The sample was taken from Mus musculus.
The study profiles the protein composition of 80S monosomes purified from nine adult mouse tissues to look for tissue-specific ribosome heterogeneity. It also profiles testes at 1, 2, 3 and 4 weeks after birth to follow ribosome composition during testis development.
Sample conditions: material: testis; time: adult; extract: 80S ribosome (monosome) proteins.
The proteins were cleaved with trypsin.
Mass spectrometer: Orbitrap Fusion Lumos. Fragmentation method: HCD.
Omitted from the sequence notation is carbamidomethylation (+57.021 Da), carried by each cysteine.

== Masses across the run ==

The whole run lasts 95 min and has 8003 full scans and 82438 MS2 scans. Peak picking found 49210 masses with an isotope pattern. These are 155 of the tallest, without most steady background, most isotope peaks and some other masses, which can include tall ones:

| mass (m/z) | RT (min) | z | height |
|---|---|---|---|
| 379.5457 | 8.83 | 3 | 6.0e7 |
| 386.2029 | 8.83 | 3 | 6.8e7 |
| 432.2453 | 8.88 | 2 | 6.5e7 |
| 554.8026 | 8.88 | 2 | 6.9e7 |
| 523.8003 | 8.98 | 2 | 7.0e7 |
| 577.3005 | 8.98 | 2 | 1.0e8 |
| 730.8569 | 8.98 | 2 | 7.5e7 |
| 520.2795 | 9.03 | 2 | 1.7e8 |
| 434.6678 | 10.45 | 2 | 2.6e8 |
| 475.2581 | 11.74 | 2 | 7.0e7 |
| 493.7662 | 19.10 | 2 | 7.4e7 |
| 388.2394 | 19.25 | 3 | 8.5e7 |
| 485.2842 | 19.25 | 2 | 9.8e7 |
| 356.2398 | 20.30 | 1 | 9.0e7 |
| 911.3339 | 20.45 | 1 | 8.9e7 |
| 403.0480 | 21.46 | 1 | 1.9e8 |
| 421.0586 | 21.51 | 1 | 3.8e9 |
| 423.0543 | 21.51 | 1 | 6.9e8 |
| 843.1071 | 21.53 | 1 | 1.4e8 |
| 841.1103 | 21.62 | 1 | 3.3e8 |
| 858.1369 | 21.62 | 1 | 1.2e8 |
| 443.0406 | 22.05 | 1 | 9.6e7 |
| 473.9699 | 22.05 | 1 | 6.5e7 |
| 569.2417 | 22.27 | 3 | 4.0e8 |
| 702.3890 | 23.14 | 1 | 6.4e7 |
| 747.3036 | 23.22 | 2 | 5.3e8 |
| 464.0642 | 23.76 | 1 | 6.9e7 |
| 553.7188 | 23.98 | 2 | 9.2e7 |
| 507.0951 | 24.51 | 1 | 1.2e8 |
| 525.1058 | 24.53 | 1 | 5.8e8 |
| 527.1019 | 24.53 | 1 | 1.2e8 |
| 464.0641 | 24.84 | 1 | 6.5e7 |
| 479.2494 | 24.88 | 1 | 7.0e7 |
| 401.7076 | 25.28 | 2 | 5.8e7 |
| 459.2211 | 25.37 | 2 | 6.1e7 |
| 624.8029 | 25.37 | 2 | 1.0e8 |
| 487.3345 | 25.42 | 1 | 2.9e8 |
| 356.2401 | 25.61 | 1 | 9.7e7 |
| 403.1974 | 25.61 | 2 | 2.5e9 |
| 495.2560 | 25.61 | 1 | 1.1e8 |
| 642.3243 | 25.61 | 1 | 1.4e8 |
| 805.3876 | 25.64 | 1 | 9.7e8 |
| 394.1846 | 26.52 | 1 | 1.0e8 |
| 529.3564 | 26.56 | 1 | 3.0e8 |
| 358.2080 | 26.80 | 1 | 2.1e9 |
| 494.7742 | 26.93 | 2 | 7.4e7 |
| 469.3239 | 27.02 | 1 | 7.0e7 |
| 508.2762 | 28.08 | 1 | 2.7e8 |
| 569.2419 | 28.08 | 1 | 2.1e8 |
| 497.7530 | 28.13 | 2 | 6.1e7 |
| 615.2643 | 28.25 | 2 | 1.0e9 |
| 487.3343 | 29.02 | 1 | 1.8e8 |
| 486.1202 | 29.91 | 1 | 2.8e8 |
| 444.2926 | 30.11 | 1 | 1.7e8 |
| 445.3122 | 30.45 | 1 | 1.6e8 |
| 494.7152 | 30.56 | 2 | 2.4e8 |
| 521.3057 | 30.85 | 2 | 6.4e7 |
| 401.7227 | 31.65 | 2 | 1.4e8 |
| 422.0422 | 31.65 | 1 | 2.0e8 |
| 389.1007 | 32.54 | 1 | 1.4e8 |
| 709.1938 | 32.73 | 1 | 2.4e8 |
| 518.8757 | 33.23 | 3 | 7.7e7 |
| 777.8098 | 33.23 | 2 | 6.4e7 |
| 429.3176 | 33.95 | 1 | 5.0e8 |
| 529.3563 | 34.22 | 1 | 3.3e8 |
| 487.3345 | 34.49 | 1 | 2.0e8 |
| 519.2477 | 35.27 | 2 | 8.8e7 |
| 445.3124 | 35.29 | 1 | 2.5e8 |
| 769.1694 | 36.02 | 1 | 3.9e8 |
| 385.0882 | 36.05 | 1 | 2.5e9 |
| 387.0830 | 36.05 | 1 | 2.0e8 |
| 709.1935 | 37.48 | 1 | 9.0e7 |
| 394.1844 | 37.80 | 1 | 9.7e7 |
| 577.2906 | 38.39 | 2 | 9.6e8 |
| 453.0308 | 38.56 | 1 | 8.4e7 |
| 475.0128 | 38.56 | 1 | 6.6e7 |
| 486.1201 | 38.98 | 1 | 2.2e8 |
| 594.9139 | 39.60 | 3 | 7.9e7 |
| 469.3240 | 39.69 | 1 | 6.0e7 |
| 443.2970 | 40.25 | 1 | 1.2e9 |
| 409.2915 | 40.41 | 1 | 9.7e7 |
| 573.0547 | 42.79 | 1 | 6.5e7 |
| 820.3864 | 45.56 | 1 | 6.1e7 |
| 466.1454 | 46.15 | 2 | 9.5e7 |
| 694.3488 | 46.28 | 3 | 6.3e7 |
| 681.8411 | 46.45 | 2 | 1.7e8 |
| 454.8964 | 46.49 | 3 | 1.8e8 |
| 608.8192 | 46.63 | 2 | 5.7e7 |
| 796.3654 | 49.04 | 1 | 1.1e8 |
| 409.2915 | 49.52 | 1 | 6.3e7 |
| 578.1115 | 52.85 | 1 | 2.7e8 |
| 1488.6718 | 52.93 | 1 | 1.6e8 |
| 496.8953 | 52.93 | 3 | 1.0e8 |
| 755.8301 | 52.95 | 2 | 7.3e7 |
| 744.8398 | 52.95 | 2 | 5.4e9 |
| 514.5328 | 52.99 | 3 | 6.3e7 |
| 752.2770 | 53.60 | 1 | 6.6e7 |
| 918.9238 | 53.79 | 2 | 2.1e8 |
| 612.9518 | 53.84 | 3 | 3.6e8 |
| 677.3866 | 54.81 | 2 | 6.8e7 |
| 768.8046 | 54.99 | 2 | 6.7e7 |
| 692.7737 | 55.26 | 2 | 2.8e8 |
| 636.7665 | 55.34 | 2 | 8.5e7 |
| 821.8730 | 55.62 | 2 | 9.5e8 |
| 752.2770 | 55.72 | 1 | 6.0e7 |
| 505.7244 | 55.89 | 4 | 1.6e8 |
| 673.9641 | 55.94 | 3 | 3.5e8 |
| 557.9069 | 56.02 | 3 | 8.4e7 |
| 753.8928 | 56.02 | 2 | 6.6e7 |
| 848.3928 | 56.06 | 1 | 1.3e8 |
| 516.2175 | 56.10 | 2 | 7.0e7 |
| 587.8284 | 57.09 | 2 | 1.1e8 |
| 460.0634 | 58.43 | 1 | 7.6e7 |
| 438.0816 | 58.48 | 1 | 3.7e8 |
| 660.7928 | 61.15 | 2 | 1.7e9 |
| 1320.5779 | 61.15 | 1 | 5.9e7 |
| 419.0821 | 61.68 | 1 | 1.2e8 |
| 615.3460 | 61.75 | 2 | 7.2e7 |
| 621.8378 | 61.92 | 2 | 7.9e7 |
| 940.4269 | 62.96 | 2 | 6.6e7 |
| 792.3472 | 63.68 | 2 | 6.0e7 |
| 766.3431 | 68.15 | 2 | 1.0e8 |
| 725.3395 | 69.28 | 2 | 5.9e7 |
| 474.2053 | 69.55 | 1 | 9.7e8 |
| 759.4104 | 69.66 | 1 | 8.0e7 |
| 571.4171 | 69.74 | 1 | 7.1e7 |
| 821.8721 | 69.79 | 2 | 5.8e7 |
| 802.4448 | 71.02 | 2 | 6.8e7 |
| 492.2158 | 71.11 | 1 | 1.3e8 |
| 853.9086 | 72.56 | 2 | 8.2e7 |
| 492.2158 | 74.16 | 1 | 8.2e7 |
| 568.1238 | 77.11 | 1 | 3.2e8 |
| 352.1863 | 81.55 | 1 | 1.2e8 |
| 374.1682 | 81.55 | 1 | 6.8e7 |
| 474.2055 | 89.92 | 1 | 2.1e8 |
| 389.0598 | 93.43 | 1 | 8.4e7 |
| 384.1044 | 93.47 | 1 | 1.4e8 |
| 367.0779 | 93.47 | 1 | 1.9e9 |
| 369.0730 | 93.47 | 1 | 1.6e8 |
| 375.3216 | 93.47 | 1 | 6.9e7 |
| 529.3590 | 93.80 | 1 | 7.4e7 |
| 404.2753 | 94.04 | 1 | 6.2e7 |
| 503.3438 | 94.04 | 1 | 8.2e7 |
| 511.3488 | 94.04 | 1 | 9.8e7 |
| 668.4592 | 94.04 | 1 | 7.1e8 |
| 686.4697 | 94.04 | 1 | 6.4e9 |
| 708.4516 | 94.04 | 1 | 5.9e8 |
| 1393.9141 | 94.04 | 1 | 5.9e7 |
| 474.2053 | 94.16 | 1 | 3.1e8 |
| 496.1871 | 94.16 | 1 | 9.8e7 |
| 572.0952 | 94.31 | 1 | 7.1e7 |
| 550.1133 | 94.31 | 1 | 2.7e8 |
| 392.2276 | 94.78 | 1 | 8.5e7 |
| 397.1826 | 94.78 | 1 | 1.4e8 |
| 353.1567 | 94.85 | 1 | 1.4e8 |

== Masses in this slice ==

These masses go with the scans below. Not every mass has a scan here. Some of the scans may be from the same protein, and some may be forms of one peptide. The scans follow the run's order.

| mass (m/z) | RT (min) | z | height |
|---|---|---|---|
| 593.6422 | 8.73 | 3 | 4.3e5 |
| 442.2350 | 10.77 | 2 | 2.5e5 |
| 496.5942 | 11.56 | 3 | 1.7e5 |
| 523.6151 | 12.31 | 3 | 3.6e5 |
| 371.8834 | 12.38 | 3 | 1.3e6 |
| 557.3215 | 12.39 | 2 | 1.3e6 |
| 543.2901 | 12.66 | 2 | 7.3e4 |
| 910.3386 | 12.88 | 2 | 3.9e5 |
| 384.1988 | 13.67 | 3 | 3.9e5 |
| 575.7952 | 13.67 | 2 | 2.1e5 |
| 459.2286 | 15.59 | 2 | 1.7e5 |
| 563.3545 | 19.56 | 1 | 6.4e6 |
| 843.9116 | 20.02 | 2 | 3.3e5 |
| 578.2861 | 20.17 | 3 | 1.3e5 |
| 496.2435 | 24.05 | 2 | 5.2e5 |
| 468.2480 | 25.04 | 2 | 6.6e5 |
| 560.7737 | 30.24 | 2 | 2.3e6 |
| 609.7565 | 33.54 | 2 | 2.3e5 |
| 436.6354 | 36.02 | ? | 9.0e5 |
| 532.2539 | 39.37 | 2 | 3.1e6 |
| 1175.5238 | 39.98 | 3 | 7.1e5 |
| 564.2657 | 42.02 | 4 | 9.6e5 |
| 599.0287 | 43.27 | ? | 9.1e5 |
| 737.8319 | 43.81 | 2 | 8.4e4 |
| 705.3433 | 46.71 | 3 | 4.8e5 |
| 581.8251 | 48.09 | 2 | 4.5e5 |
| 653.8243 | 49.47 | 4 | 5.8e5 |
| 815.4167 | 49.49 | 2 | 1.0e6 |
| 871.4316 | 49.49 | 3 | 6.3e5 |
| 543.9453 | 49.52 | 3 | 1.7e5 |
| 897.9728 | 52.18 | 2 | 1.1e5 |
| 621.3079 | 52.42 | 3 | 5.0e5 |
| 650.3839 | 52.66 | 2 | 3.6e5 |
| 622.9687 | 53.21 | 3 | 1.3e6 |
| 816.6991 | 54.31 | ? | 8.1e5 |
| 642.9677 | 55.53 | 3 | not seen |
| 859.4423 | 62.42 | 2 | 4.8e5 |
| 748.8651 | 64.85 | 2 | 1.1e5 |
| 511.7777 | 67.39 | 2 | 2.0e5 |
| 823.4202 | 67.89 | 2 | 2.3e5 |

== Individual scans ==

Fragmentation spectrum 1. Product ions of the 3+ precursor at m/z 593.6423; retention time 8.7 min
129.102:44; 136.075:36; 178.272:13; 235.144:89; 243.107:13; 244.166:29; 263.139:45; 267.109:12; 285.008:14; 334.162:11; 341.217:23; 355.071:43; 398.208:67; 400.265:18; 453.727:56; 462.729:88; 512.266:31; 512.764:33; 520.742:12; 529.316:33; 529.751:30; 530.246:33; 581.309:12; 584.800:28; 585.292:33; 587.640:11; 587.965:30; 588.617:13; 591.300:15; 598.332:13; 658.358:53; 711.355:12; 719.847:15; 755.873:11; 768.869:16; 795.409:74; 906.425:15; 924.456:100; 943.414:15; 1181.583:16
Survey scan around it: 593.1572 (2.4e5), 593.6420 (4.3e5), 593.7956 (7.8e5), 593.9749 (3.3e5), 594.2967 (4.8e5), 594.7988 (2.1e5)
Peak assignments:
y1-H2O	129.102
y2	244.166
y5-NH3++	263.139
y3	341.217
b5-NH3	581.309
precursor-H2O+++	587.640
precursor-NH3+++	587.965
y11++	591.300
b5	598.332
b13-NH3++	711.355
b13++	719.847
y11	1181.583
Top candidate: KVNQQPNANDKNSPPK
ID confidence: tentative
Alternative assignments: none
From: Ubiquitin carboxyl-terminal hydrolase 14 (Usp14, Q9JMA1), if the peptide is right

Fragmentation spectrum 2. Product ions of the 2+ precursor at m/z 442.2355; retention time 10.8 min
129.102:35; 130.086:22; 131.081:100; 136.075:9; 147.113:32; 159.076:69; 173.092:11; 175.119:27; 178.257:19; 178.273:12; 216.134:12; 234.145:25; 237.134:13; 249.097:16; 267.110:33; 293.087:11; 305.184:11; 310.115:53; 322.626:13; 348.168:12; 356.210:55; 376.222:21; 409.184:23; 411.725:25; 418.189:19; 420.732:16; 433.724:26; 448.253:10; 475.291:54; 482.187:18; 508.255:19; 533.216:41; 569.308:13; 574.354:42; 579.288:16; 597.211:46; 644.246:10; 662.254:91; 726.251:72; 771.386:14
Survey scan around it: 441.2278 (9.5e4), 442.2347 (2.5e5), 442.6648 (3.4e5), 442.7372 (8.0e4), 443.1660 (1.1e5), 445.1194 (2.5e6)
Peak assignments:
y1-H2O	129.102
y1-NH3	130.086
y1	147.113
y2-H2O	216.134
y2	234.145
y3	305.184
b2	310.115
y7++	356.210
y4	376.222
b3	409.184
precursor-NH3++	433.724
y5	475.291
b4	508.255
y6	574.354
b5	579.288
Top candidate: [+43.0058]-EHVVAASK
ID confidence: fairly confident
Alternative assignments: none
From: Eukaryotic translation initiation factor 3 subunit C (Eif3c, Q8R1B4)

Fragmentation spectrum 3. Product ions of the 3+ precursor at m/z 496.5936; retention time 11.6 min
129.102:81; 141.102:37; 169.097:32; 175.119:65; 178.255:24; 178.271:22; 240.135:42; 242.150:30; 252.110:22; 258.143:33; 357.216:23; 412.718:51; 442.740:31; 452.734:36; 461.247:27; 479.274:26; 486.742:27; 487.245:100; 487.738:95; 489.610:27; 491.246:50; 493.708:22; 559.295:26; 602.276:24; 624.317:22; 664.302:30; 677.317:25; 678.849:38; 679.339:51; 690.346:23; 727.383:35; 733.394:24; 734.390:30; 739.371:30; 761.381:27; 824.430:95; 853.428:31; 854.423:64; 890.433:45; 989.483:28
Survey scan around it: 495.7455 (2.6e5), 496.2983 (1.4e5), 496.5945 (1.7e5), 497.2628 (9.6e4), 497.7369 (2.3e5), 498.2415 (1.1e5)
Peak assignments:
y1-H2O	129.102
b2	242.150
y2-NH3	258.143
int. EKV	357.216
y9-NH3++	486.742
y4	491.246
y10++	559.295
y5-NH3	602.276
y12-H2O++	678.849
y12-NH3++	679.339
y6	690.346
y7	761.381
y8	890.433
y9	989.483
Top candidate: LQEKVEAAQSEQK
ID confidence: confident
Alternative assignments: none
From: Nuclear cap-binding protein subunit 1 (Ncbp1, Q3UYV9)

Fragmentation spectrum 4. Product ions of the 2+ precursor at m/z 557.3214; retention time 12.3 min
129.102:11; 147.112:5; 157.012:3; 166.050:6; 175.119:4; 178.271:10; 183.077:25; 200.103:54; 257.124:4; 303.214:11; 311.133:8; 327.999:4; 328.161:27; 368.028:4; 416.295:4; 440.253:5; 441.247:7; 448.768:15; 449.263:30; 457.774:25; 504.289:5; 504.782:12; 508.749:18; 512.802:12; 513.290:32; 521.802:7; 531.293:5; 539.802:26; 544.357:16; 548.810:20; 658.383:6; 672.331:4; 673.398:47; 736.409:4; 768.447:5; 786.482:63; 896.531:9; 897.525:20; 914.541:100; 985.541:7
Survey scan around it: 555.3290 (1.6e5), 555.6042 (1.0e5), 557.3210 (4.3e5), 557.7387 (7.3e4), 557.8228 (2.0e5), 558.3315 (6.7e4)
Peak assignments:
y1-H2O	129.102
y1	147.112
b2-NH3	183.077
b2	200.103
int. QQ	257.124
y2	303.214
b3-NH3	311.133
b3	328.161
y3	416.295
b4	441.247
y7-H2O++	448.768
y7-NH3++	449.263
y7++	457.774
y8-H2O++	512.802
y8-NH3++	513.290
y8++	521.802
y4	544.357
precursor-NH3++	548.810
y5	673.398
y6	786.482
y7-H2O	896.531
y7	914.541
Top candidate: AQQLEQIRK
ID confidence: confident
Alternative assignments: none
From: Inositol-3-phosphate synthase 1 (Isyna1, Q9JHU9)

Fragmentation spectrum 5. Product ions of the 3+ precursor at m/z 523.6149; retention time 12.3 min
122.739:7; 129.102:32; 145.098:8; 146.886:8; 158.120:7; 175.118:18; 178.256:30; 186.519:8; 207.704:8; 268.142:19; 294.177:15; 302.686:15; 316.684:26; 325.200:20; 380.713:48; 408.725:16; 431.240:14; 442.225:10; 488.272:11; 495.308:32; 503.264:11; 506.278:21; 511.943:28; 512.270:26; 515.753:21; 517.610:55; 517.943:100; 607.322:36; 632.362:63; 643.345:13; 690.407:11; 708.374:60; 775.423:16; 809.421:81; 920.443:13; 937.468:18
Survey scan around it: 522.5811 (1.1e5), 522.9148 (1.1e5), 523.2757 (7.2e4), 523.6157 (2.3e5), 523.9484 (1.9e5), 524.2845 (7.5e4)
Peak assignments:
y1	175.118
b2-NH3	268.142
b5++	316.684
b6++	380.713
b7++	431.240
y4-H2O	488.272
b4	495.308
y4	506.278
precursor-H2O+++	517.610
precursor-NH3+++	517.943
y5	607.322
b5	632.362
y6	708.374
y7	809.421
y8-NH3	920.443
y8	937.468
Top candidate: QRPLHQTTTMVTR
ID confidence: confident
Alternative assignments: none
From: Signal peptide peptidase-like 2C (Sppl2c, A2A6C4)

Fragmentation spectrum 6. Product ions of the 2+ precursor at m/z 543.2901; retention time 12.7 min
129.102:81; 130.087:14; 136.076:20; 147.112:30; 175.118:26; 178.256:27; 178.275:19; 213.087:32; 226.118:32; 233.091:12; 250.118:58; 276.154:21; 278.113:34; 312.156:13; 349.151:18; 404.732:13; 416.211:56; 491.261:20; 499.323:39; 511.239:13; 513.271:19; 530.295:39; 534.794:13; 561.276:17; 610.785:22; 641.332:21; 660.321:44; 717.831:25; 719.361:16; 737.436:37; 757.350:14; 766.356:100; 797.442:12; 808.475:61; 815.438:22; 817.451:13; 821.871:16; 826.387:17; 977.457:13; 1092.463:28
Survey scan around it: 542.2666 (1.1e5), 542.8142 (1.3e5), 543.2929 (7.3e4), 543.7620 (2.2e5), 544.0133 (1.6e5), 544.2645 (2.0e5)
Peak assignments:
y1-H2O	129.102
y1-NH3	130.087
imm Y	136.076
y1	147.112
a2	250.118
b2	278.113
b3	349.151
y8++	404.732
y5	499.323
y7	737.436
y8	808.475
b8	826.387
Top candidate: NYATHPAAIK
ID confidence: confident
Alternative assignments: none
From: Adam6 protein (Adam6a, Q32NZ3)

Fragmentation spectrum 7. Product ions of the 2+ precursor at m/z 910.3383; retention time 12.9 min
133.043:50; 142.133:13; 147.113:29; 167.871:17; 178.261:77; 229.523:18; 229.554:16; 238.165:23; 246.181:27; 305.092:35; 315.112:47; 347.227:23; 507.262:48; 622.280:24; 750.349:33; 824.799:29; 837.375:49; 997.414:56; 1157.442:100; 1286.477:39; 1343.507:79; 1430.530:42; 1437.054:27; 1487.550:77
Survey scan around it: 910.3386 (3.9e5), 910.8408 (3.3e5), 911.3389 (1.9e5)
Peak assignments:
imm C(cam)	133.043
y1	147.113
y2	246.181
int. CGS	305.092
b3-H2O	315.112
y3	347.227
y4	507.262
y5	622.280
y6	750.349
y7	837.375
y8	997.414
y9	1157.442
y10	1286.477
y11	1343.507
y12	1430.530
y13	1487.550
Top candidate: ATCGSGECCSQDCTVK
ID confidence: confident
Alternative assignments: none
From: Disintegrin and metalloproteinase domain-containing protein 5 (Adam5, Q3TTE0)

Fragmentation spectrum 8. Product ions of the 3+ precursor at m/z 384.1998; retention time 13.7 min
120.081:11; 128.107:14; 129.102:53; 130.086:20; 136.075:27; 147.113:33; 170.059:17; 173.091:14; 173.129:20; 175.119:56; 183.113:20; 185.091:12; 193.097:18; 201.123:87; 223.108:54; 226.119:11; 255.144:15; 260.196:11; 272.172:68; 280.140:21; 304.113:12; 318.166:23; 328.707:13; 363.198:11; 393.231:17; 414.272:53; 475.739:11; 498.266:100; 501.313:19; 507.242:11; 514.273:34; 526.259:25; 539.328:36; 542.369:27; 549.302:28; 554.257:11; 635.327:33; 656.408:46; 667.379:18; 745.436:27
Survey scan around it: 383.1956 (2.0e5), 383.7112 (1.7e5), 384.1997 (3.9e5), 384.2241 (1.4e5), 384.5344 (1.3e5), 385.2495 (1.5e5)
Peak assignments:
a2	173.129
y1	175.119
b2-H2O	183.113
b2	201.123
y2-NH3	255.144
y2	272.172
int. TDS	304.113
y5++	318.166
y8++	475.739
y4	498.266
y9++	526.259
y5	635.327
Top candidate: VTDSLHPEPR
ID confidence: confident
Alternative assignments: none
From: Dickkopf-like protein 1 (Dkkl1, Q9QZL9)

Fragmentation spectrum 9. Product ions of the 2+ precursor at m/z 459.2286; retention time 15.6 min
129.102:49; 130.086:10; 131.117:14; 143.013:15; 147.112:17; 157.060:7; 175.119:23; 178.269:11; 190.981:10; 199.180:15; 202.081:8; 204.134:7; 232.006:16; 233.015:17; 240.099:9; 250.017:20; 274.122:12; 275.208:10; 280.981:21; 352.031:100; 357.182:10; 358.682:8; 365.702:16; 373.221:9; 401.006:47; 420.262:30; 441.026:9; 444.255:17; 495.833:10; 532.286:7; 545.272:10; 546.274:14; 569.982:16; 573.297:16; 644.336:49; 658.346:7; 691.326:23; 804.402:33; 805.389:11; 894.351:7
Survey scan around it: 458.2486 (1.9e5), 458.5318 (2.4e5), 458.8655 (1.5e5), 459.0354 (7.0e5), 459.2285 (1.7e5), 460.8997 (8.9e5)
Peak assignments:
y1	175.119
b2	274.122
y3	373.221
y4	444.255
y5	573.297
y6	644.336
Top candidate: LCAEAPTR
ID confidence: confident
Alternative assignments: none
From: Expressed sequence BB014433 (BB014433, Q8C5R5)

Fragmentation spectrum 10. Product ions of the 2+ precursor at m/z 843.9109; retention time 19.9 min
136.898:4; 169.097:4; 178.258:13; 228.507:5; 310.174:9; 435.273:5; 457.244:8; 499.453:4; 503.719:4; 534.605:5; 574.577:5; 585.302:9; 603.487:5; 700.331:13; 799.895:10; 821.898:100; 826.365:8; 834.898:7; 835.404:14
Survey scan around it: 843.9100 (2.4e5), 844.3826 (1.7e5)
Peak assignments: -
Top candidate: no reliable match

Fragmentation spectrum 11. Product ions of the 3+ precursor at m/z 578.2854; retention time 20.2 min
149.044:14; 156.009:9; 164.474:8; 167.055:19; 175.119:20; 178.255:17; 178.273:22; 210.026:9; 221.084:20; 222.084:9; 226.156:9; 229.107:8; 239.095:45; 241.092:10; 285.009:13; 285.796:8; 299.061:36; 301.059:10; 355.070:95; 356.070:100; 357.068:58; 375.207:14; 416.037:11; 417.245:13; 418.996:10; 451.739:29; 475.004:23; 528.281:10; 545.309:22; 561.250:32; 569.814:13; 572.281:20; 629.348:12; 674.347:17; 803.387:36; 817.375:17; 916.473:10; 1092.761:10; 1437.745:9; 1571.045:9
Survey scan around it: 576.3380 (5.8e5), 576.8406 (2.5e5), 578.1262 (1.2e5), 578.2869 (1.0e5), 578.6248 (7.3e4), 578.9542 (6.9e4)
Peak assignments:
y1	175.119
y3	417.245
y4-NH3	528.281
y4	545.309
precursor-H2O+++	572.281
y5	674.347
y6	803.387
b8	817.375
y7	916.473
Top candidate: SSDRKDGALEEQIER
ID confidence: fairly confident
Alternative assignments: none
From: Nuclear cap-binding protein subunit 1 (Ncbp1, Q3UYV9)

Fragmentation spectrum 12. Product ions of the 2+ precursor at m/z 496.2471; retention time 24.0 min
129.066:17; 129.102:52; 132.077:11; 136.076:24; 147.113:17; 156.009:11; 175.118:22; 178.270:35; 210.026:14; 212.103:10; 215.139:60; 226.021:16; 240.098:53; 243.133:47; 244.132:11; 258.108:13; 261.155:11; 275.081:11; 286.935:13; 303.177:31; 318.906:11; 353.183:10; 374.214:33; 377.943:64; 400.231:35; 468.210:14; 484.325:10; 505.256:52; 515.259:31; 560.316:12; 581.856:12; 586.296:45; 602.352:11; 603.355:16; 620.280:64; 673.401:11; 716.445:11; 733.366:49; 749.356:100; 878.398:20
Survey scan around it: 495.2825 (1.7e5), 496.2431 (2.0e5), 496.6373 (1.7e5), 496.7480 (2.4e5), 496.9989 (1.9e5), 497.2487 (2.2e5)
Peak assignments:
imm Y	136.076
y1	175.118
a2	215.139
b2	243.133
y4	400.231
y5	515.259
y6	586.296
y7	749.356
y8	878.398
Top candidate: LEYADGAPR
ID confidence: confident
Alternative assignments: none
From: Adam6 protein (Adam6a, Q32NZ3)

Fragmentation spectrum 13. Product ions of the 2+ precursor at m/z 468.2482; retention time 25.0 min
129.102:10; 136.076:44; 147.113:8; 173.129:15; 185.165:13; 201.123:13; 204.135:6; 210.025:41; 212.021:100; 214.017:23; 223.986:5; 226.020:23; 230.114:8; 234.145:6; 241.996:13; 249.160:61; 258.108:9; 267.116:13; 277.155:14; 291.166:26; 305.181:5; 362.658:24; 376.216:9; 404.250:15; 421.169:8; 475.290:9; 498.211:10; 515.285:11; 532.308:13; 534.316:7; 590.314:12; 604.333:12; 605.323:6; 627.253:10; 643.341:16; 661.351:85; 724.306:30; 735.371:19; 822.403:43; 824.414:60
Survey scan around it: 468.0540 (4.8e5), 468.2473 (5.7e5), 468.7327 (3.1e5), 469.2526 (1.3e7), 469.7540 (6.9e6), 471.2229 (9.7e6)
Peak assignments:
y1-H2O	129.102
y1	147.113
a2	173.129
b2	201.123
y2	234.145
y3	305.181
y4	376.216
y5	475.290
y6	604.333
y7	735.371
y8	822.403
Top candidate: ISMEVAASK
ID confidence: confident
Alternative assignments: none
From: 1-acyl-sn-glycerol-3-phosphate acyltransferase gamma (Agpat3, Q9D517)

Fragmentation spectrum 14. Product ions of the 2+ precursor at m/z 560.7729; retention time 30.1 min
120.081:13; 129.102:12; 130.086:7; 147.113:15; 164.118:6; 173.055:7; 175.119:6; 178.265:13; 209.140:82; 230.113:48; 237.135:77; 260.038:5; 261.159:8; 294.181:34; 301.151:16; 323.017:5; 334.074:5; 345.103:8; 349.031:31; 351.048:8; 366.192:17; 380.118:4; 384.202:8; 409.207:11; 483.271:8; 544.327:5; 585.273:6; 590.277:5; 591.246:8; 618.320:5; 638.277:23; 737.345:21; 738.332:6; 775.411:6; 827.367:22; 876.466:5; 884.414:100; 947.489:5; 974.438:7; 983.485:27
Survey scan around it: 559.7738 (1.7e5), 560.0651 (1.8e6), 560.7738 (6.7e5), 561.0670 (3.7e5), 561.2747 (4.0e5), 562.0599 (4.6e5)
Peak assignments:
imm F	120.081
y1-H2O	129.102
y1-NH3	130.086
y1	147.113
int. GD	173.055
a2	209.140
b2	237.135
y2	294.181
int. GGDD	345.103
b3-H2O	366.192
b3	384.202
y3	409.207
b4	483.271
y6	638.277
y7	737.345
b8	827.367
y8	884.414
b9	974.438
y9	983.485
Top candidate: HVFVGGDDFK
ID confidence: confident
Alternative assignments: none
From: Inositol-3-phosphate synthase 1 (Isyna1, Q9JHU9)

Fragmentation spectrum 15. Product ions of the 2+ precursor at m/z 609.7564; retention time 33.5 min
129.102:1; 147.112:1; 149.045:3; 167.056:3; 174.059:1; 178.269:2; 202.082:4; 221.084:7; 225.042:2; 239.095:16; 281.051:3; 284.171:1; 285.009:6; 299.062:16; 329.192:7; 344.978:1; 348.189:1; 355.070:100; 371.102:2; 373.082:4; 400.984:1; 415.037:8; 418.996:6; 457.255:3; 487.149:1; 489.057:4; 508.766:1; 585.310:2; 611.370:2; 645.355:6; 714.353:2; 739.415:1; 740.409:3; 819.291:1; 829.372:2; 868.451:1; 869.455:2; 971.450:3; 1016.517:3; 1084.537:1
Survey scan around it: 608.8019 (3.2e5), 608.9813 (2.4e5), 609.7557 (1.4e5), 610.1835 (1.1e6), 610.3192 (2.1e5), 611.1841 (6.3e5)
Peak assignments:
b1	174.059
y3	329.192
y5	457.255
b4-H2O	487.149
y6	585.310
y7	714.353
b7	819.291
y8	829.372
Top candidate: [+42.0106]-MDTDEQGAPGR
ID confidence: fairly confident
Alternative assignments: none
From: Transmembrane protein PMIS2 (Pmis2, Q8CES1)

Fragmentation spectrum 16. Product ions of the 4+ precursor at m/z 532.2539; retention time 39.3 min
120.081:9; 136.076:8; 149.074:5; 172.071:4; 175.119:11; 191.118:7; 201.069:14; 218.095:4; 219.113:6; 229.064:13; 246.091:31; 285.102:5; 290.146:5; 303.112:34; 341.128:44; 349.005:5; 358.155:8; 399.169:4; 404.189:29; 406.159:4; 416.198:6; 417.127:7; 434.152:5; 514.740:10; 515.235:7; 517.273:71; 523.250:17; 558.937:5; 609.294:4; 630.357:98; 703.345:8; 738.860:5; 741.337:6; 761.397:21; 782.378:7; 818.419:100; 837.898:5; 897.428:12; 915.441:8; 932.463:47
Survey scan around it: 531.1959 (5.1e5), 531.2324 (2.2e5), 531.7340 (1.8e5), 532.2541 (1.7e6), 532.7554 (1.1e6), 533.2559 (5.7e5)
Peak assignments:
imm F	120.081
y1	175.119
a2	191.118
b2	219.113
y13++	703.345
y14++	738.860
y15++	782.378
y16-NH3++	837.898
Top candidate: FASEQSAGLLDHEDGISHGR
ID confidence: fairly confident
Alternative assignments: none
From: Testis specific basic protein (Tsbp1, Q3V0M8)
Apparently also in the isolation window: MNGMLLNDR, 2+, precursor 532.25. Ions: b2 246.091, y2 290.146, b3 303.112, y3 404.189, b4 434.152, y4 517.273, y5 630.357, y6 761.397, y7 818.419, y8 932.463

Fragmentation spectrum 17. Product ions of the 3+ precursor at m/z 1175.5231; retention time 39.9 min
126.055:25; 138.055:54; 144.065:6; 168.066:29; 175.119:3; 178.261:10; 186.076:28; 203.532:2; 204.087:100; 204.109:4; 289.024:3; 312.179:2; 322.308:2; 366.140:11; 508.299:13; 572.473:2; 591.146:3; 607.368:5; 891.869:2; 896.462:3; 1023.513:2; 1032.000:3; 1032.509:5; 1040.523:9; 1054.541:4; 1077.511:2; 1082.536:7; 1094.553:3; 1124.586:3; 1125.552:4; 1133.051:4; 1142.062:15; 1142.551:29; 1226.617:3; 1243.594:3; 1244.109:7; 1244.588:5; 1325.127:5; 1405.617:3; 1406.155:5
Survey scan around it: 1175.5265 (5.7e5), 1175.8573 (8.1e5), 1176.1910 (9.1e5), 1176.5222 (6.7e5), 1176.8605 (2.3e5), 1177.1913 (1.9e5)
Peak assignments:
HexNAc fragment oxonium	138.055
HexNAc fragment oxonium	144.065
HexNAc-2H2O oxonium	168.066
y1	175.119
HexNAc-H2O oxonium	186.076
HexNAc oxonium	204.087
y2	312.179
HexHexNAc oxonium	366.140
y4	508.299
y5	607.368
y8	896.462
Y0++	1040.523
y10	1054.541
Y1++	1142.062
y12	1226.617
Y2++	1243.594
Top candidate: AGSPWINQTAGTSSDVPVHR with an N-glycan of about 1445 Da, composition not settled
ID confidence: fairly confident
Alternative assignments: none
From: Probable threonine protease PRSS50 (Prss50, Q8BLH5)

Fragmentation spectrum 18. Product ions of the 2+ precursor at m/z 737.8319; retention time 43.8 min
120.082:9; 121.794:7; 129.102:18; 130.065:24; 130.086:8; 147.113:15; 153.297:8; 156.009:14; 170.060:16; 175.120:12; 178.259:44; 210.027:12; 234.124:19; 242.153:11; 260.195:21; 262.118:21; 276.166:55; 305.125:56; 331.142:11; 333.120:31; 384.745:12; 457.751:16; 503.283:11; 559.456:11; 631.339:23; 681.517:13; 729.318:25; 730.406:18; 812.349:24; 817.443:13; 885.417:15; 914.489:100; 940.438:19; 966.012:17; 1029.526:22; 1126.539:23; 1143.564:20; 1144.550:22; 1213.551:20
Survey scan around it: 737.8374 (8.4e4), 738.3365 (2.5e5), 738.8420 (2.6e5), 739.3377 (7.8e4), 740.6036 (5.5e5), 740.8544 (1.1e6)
Peak assignments:
imm F	120.082
y1	175.120
a2	234.124
b2	262.118
y2	276.166
b3-H2O	331.142
precursor-NH3++	729.318
y6	812.349
y7	940.438
y9	1213.551
Top candidate: NFSWKEEYDTR
ID confidence: confident
Alternative assignments: none
From: DnaJ homolog subfamily C member 21 (Dnajc21, E9Q8D0)

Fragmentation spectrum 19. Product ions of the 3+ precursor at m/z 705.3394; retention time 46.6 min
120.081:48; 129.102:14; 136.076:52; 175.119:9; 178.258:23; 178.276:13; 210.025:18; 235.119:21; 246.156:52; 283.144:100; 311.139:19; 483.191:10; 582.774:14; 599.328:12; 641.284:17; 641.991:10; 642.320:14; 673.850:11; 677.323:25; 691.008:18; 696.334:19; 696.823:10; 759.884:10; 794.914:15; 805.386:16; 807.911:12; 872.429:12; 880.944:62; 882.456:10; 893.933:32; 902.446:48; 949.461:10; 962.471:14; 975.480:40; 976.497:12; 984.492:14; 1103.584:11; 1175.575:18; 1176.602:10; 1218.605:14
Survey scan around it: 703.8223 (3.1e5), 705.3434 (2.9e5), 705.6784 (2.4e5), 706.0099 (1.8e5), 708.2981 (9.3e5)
Peak assignments: -
Top candidate: no confident match

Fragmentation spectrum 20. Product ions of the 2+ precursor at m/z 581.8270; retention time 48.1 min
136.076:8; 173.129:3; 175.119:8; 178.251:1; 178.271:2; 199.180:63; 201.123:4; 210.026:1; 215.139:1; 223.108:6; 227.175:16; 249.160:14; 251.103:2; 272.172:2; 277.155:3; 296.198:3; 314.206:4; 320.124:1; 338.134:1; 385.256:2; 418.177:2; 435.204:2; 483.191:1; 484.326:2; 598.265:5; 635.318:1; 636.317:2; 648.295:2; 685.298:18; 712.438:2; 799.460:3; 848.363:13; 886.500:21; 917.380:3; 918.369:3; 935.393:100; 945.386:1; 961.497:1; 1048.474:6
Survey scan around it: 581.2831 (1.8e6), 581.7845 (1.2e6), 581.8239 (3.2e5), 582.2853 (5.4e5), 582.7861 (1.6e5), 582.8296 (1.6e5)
Peak assignments:
imm Y	136.076
y1	175.119
a2	249.160
y2	272.172
b2	277.155
y3	385.256
y4	484.326
y6	712.438
y8	886.500
Top candidate: YISSEVVIPR
ID confidence: confident
Alternative assignments: none
From: Adam6 protein (Adam6a, Q32NZ3)
Apparently also in the isolation window: LISYSYMER, 2+, precursor 581.28. Ions: b2 227.175, b3 314.206, y3 435.204, y4 598.265, y5 685.298, y6 848.363, y7 935.393, y8 1048.474

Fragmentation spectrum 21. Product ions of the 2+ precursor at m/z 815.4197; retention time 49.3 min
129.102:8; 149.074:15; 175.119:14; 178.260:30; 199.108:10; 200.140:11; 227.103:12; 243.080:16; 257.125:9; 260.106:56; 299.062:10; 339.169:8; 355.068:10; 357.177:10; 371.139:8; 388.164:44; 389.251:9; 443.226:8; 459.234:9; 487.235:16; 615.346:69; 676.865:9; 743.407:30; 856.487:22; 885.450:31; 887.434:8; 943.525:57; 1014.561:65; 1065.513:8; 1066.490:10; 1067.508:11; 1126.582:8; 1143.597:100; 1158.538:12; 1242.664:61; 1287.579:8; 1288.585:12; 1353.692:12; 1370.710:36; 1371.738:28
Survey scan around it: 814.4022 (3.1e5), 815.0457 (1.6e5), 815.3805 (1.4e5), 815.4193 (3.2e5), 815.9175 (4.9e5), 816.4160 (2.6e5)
Peak assignments:
y1	175.119
int. PE-CO	199.108
int. PE	227.103
b2-NH3	243.080
int. QQ	257.125
b2	260.106
int. QVE-H2O	339.169
int. QVE	357.177
b3-NH3	371.139
b3	388.164
y3	389.251
b4	487.235
y5	615.346
y12-H2O++	676.865
y6	743.407
y7	856.487
b8	887.434
y8	943.525
y9	1014.561
y10-NH3	1126.582
y10	1143.597
y11	1242.664
y12-NH3	1353.692
y12	1370.710
Top candidate: MQQVEASLQPETLR
ID confidence: confident
Alternative assignments: none
From: Serine (or cysteine) peptidase inhibitor, clade A, member 3K (Serpina3k, A0A0R4J0I1) (or a close relative)

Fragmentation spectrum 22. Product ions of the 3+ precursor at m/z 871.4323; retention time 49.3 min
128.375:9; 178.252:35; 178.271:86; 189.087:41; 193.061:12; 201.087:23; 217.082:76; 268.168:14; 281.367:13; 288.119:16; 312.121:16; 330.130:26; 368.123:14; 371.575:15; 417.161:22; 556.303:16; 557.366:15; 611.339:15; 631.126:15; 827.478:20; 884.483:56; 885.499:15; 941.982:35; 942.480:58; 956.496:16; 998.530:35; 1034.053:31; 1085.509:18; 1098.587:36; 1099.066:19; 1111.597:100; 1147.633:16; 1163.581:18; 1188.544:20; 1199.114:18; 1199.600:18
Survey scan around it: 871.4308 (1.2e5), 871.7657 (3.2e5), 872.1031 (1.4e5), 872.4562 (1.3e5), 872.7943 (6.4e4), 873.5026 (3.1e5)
Peak assignments:
a2	189.087
int. EA	201.087
b2	217.082
b3	288.119
int. EAE-H2O	312.121
int. EAE	330.130
b4	417.161
y11++	556.303
y5	557.366
y12-H2O++	611.339
y18++	941.982
y18++ 13C	942.480
y19++	998.530
y20++	1034.053
y11	1111.597
Top candidate: SEAEEAITSFNGHKPPGSSEPITVK
ID confidence: fairly confident
Alternative assignments: none
From: ELAV-like protein 1 (Elavl1, P70372)

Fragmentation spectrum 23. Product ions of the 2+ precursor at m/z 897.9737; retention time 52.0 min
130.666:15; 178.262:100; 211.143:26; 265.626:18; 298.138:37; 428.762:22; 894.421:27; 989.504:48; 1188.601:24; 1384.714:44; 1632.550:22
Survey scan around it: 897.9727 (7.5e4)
Peak assignments:
b2	211.143
int. PAE	298.138
y10	989.504
y12	1188.601
y14	1384.714
Top candidate: IPAEPVAQPCIASAVGSK
ID confidence: tentative
Alternative assignments: none
From: Signal peptide peptidase-like 2C (Sppl2c, A2A6C4), if the peptide is right

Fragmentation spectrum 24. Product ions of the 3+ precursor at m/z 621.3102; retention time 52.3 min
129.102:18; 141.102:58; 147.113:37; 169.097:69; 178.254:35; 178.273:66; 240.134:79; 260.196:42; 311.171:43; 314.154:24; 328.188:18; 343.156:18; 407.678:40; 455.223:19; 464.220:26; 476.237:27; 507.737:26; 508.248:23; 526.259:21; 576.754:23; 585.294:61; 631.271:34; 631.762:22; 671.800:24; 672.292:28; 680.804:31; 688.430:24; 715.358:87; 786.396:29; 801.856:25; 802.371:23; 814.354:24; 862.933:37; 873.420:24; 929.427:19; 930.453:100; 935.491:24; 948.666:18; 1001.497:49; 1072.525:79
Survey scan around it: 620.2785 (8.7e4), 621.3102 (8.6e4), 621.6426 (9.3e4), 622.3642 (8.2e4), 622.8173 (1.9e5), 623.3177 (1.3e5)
Peak assignments:
y1-H2O	129.102
y1	147.113
y2	260.196
b5++	343.156
b6++	407.678
b7++	464.220
b8++	507.737
b10++	631.271
b11-H2O++	671.800
b11-NH3++	672.292
b11++	680.804
y6	688.430
b13++	801.856
b6	814.354
y14++	862.933
y8	935.491
Top candidate: HFRDEELSCSVLELK
ID confidence: confident
Alternative assignments: none
From: Serine (or cysteine) peptidase inhibitor, clade A, member 3K (Serpina3k, A0A0R4J0I1) (or a close relative)

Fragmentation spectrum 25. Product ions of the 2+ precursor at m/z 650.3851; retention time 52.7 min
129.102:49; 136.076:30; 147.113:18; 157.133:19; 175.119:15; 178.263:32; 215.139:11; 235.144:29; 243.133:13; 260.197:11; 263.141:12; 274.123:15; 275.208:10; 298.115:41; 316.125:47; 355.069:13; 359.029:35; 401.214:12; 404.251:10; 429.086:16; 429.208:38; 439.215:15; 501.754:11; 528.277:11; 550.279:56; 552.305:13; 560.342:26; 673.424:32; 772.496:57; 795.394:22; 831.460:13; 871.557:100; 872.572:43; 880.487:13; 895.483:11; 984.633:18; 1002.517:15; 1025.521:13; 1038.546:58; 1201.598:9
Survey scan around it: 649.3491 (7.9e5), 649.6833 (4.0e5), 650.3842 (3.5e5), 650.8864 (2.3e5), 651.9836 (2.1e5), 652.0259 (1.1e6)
Peak assignments:
y1-H2O	129.102
y1	147.113
y2	275.208
b3-H2O	298.115
b3	316.125
a4	401.214
y3	404.251
b4	429.208
b5	528.277
y5	560.342
y6	673.424
y7	772.496
y8	871.557
y9	984.633
Top candidate: [+43.0058]-GTNIVVLGVEKK
ID confidence: fairly confident
Alternative assignments: none
From: Proteasome subunit alpha type-8 (Psma8, Q9CWH6)

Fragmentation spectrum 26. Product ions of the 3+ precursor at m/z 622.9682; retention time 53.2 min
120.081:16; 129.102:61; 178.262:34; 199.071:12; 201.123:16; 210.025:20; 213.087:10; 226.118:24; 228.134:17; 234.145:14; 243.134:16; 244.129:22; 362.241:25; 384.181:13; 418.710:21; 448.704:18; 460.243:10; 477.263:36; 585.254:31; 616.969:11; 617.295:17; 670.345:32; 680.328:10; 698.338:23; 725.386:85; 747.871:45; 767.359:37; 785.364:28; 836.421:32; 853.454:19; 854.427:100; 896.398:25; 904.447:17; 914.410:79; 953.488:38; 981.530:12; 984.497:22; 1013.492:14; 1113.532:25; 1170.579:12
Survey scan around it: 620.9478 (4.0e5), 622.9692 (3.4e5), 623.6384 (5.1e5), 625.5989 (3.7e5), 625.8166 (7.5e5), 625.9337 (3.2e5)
Peak assignments:
imm F	120.081
y1-H2O	129.102
int. LS	201.123
int. PD	213.087
y2	234.145
int. DK	244.129
y3	362.241
b7-H2O++	384.181
y7-H2O++	418.710
b8-H2O++	448.704
y4-NH3	460.243
y4	477.263
b5	585.254
precursor-H2O+++	616.969
precursor-NH3+++	617.295
a6	670.345
b6-H2O	680.328
b6	698.338
y6	725.386
y13++	747.871
b7-H2O	767.359
b7	785.364
y7-H2O	836.421
y7	854.427
b8-H2O	896.398
b8	914.410
y8	953.488
b9	1013.492
Top candidate: [+42.0106]-SDKPDLSEVETFDKSK
ID confidence: confident
Alternative assignments: none
From: Thymosin beta (Tmsb15b1, A2AF33)

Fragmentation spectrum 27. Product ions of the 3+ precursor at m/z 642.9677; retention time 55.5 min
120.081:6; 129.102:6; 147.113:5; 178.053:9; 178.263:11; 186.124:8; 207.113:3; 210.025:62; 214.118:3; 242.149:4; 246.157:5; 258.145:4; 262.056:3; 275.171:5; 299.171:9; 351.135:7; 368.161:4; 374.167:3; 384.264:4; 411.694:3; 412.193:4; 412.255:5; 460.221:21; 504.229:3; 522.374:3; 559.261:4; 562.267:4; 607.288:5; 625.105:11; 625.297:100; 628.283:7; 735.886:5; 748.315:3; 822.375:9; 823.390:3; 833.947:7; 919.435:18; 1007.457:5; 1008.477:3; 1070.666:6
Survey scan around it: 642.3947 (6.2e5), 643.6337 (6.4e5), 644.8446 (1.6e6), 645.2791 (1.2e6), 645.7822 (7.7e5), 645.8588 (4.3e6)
Peak assignments:
imm F	120.081
y1-H2O	129.102
y1	147.113
b2	258.145
y8++	460.221
b8++	504.229
y8	919.435
b8	1007.457
Top candidate: KENFNITCDDLKDGEK selected as M+1
ID confidence: doubtful
Alternative assignments: none
From: RNA helicase (Ddx43, D3Z6P9), if the peptide is right

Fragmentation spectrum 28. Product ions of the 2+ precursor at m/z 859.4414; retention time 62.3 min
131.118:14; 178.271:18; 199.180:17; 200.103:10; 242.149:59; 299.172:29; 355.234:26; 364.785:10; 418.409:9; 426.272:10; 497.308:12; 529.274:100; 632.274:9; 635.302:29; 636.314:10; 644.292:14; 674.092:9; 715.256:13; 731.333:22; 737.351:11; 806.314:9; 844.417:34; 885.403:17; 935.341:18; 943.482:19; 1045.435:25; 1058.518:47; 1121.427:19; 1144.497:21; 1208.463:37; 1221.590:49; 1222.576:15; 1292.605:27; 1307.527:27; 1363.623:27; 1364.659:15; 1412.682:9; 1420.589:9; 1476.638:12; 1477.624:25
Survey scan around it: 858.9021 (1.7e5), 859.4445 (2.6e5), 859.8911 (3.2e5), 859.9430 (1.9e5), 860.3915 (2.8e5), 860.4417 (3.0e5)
Peak assignments:
a2	199.180
int. QA	200.103
b3	355.234
b4	426.272
b5	497.308
y4	529.274
y5	644.292
y6	731.333
y13-H2O++	737.351
y7	844.417
y8	943.482
y9	1058.518
y10	1221.590
y11	1292.605
Top candidate: LIQAAYDVLSDPQER
ID confidence: confident
Alternative assignments: none
From: DnaJ homolog subfamily C member 21 (Dnajc21, E9Q8D0)
Apparently also in the isolation window: IQLAM[+15.9949]VCYSPDFEK, 2+, precursor 858.90. Ions: b2 242.149, y5 635.302, y7 885.403, y8 1045.435, y9 1144.497

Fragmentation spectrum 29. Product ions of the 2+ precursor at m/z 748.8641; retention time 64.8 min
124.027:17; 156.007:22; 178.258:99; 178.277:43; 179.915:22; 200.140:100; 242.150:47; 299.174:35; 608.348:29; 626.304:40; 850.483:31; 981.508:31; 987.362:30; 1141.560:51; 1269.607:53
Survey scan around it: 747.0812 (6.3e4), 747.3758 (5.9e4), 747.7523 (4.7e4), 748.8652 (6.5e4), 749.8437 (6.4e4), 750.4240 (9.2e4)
Peak assignments:
a2	200.140
y6	608.348
y11-H2O++	626.304
y8	850.483
y9	981.508
y10	1141.560
y11	1269.607
Top candidate: NIQCMEIFGVSAK
ID confidence: fairly confident
Alternative assignments: none
From: Adam6 protein (Adam6a, Q32NZ3)

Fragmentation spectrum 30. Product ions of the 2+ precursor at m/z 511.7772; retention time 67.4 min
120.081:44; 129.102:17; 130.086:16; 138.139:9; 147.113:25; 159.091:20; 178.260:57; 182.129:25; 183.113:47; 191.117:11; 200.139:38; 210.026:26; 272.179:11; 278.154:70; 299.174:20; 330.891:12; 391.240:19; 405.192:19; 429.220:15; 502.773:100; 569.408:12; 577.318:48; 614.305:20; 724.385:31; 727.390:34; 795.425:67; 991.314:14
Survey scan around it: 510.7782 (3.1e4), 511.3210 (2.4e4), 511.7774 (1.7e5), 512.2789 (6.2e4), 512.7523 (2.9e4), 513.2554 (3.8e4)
Peak assignments:
imm F	120.081
y1-H2O	129.102
y1-NH3	130.086
y1	147.113
imm W	159.091
a2	200.139
y2	278.154
b3	299.174
y3	391.240
int. AFW	405.192
b4-NH3	429.220
precursor-H2O++	502.773
y4	577.318
b5-H2O	614.305
y5	724.385
b6-H2O	727.390
y6	795.425
Top candidate: QVAFWIMK
ID confidence: confident
Alternative assignments: none
From: Dickkopf-like protein 1 (Dkkl1, Q9QZL9)

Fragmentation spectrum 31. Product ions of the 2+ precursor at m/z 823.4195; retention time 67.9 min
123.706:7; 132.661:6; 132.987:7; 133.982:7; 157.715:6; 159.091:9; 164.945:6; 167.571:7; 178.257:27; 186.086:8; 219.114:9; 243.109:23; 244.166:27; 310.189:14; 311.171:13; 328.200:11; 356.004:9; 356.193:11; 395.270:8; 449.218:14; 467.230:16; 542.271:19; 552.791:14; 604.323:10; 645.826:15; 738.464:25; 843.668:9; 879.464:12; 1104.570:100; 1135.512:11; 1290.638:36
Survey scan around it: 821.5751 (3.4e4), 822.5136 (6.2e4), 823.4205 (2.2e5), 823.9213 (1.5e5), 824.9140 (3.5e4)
Peak assignments:
imm W	159.091
b2	186.086
b3	243.109
a4	328.200
b4	356.193
b5	542.271
y9++	552.791
y5	604.323
y10++	645.826
y7	879.464
y9	1104.570
y10	1290.638
Top candidate: ANGIWPQFQSLQEK
ID confidence: fairly confident
Alternative assignments: none
From: Probable threonine protease PRSS50 (Prss50, Q8BLH5)

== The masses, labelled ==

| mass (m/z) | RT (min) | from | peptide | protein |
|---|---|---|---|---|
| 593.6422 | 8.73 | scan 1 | KVNQQPNANDKNSPPK (uncertain) | Usp14, if the peptide is right |
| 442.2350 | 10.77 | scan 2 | [+43.0058]-EHVVAASK | Eif3c |
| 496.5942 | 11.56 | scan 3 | LQEKVEAAQSEQK | Ncbp1 |
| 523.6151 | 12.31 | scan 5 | QRPLHQTTTMVTR | Sppl2c |
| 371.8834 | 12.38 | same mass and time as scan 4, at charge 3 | AQQLEQIRK | Isyna1 |
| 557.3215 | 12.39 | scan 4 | AQQLEQIRK | Isyna1 |
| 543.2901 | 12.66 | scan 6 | NYATHPAAIK | Adam6a |
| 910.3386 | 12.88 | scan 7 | ATCGSGECCSQDCTVK | Adam5 |
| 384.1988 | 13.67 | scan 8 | VTDSLHPEPR | Dkkl1 |
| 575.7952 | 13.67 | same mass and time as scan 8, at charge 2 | VTDSLHPEPR | Dkkl1 |
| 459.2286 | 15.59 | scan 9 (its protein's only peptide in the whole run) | LCAEAPTR | Expressed sequence BB014433 (Q8C5R5) (rests on one peptide) |
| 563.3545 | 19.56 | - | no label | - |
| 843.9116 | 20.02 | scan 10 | no label | - |
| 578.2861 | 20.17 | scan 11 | SSDRKDGALEEQIER | Ncbp1 |
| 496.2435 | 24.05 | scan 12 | LEYADGAPR | Adam6a |
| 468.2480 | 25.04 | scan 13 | ISMEVAASK | Agpat3 |
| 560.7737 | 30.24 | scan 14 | HVFVGGDDFK | Isyna1 |
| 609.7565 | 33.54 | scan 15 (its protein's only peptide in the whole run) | [+42.0106]-MDTDEQGAPGR | Pmis2 (rests on one peptide) |
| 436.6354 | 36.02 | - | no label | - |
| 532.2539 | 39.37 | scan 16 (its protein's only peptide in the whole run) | FASEQSAGLLDHEDGISHGR | Tsbp1 (rests on one peptide) |
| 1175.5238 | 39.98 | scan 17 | AGSPWINQTAGTSSDVPVHR, glycosylated (about 1445 Da of glycan, composition uncertain) | Prss50 |
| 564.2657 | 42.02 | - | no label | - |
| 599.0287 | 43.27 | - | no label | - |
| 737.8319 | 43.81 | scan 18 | NFSWKEEYDTR | Dnajc21 |
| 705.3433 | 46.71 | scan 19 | no label | - |
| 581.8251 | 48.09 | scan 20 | YISSEVVIPR | Adam6a |
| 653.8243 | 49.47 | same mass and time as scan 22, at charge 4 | SEAEEAITSFNGHKPPGSSEPITVK | Elavl1 |
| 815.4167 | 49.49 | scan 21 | MQQVEASLQPETLR | Serpina3k (or a close relative) |
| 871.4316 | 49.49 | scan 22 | SEAEEAITSFNGHKPPGSSEPITVK | Elavl1 |
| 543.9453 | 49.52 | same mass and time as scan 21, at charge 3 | MQQVEASLQPETLR | Serpina3k (or a close relative) |
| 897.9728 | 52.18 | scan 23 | IPAEPVAQPCIASAVGSK (uncertain) | Sppl2c, if the peptide is right |
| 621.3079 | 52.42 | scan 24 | HFRDEELSCSVLELK | Serpina3k (or a close relative) |
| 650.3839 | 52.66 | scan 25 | [+43.0058]-GTNIVVLGVEKK | Psma8 |
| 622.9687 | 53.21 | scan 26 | [+42.0106]-SDKPDLSEVETFDKSK | Tmsb15b1 |
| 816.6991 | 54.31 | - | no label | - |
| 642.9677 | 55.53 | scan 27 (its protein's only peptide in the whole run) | KENFNITCDDLKDGEK selected as M+1 (only a guess) | Ddx43, if the peptide is right (rests on one peptide) |
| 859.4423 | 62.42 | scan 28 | LIQAAYDVLSDPQER | Dnajc21 |
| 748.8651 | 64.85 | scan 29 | NIQCMEIFGVSAK | Adam6a |
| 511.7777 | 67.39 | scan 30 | QVAFWIMK | Dkkl1 |
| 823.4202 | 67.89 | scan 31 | ANGIWPQFQSLQEK | Prss50 |

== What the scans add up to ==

- Scans 3 and 11: 2 peptides of Nuclear cap-binding protein subunit 1 (Ncbp1, Q3UYV9). These scans cover residues 680-707 of its 790 residues.
- Scans 4 and 14: 2 peptides of Inositol-3-phosphate synthase 1 (Isyna1, Q9JHU9). These scans cover residues 201-209 and 296-305 of its 557 residues.
- Scans 6, 12, 20 and 29: 4 peptides of Adam6 protein (Adam6a, Q32NZ3). These scans cover residues 45-54, 196-204, 209-218 and 523-535 of its 759 residues.
- Scans 8 and 30: 2 peptides of Dickkopf-like protein 1 (Dkkl1, Q9QZL9). These scans cover residues 144-161 of its 230 residues.
- Scans 17 and 31: 2 peptides of Probable threonine protease PRSS50 (Prss50, Q8BLH5). These scans cover residues 220-239 and 304-317 of its 439 residues.
- Scans 18 and 28: 2 peptides of DnaJ homolog subfamily C member 21 (Dnajc21, E9Q8D0). These scans cover residues 48-62 and 163-173 of its 531 residues.
- Scans 21 and 24: 2 peptides of Serine (or cysteine) peptidase inhibitor, clade A, member 3K (Serpina3k, A0A0R4J0I1). These scans cover residues 252-266 and 283-296 of its 418 residues. Each could also come from a close relative.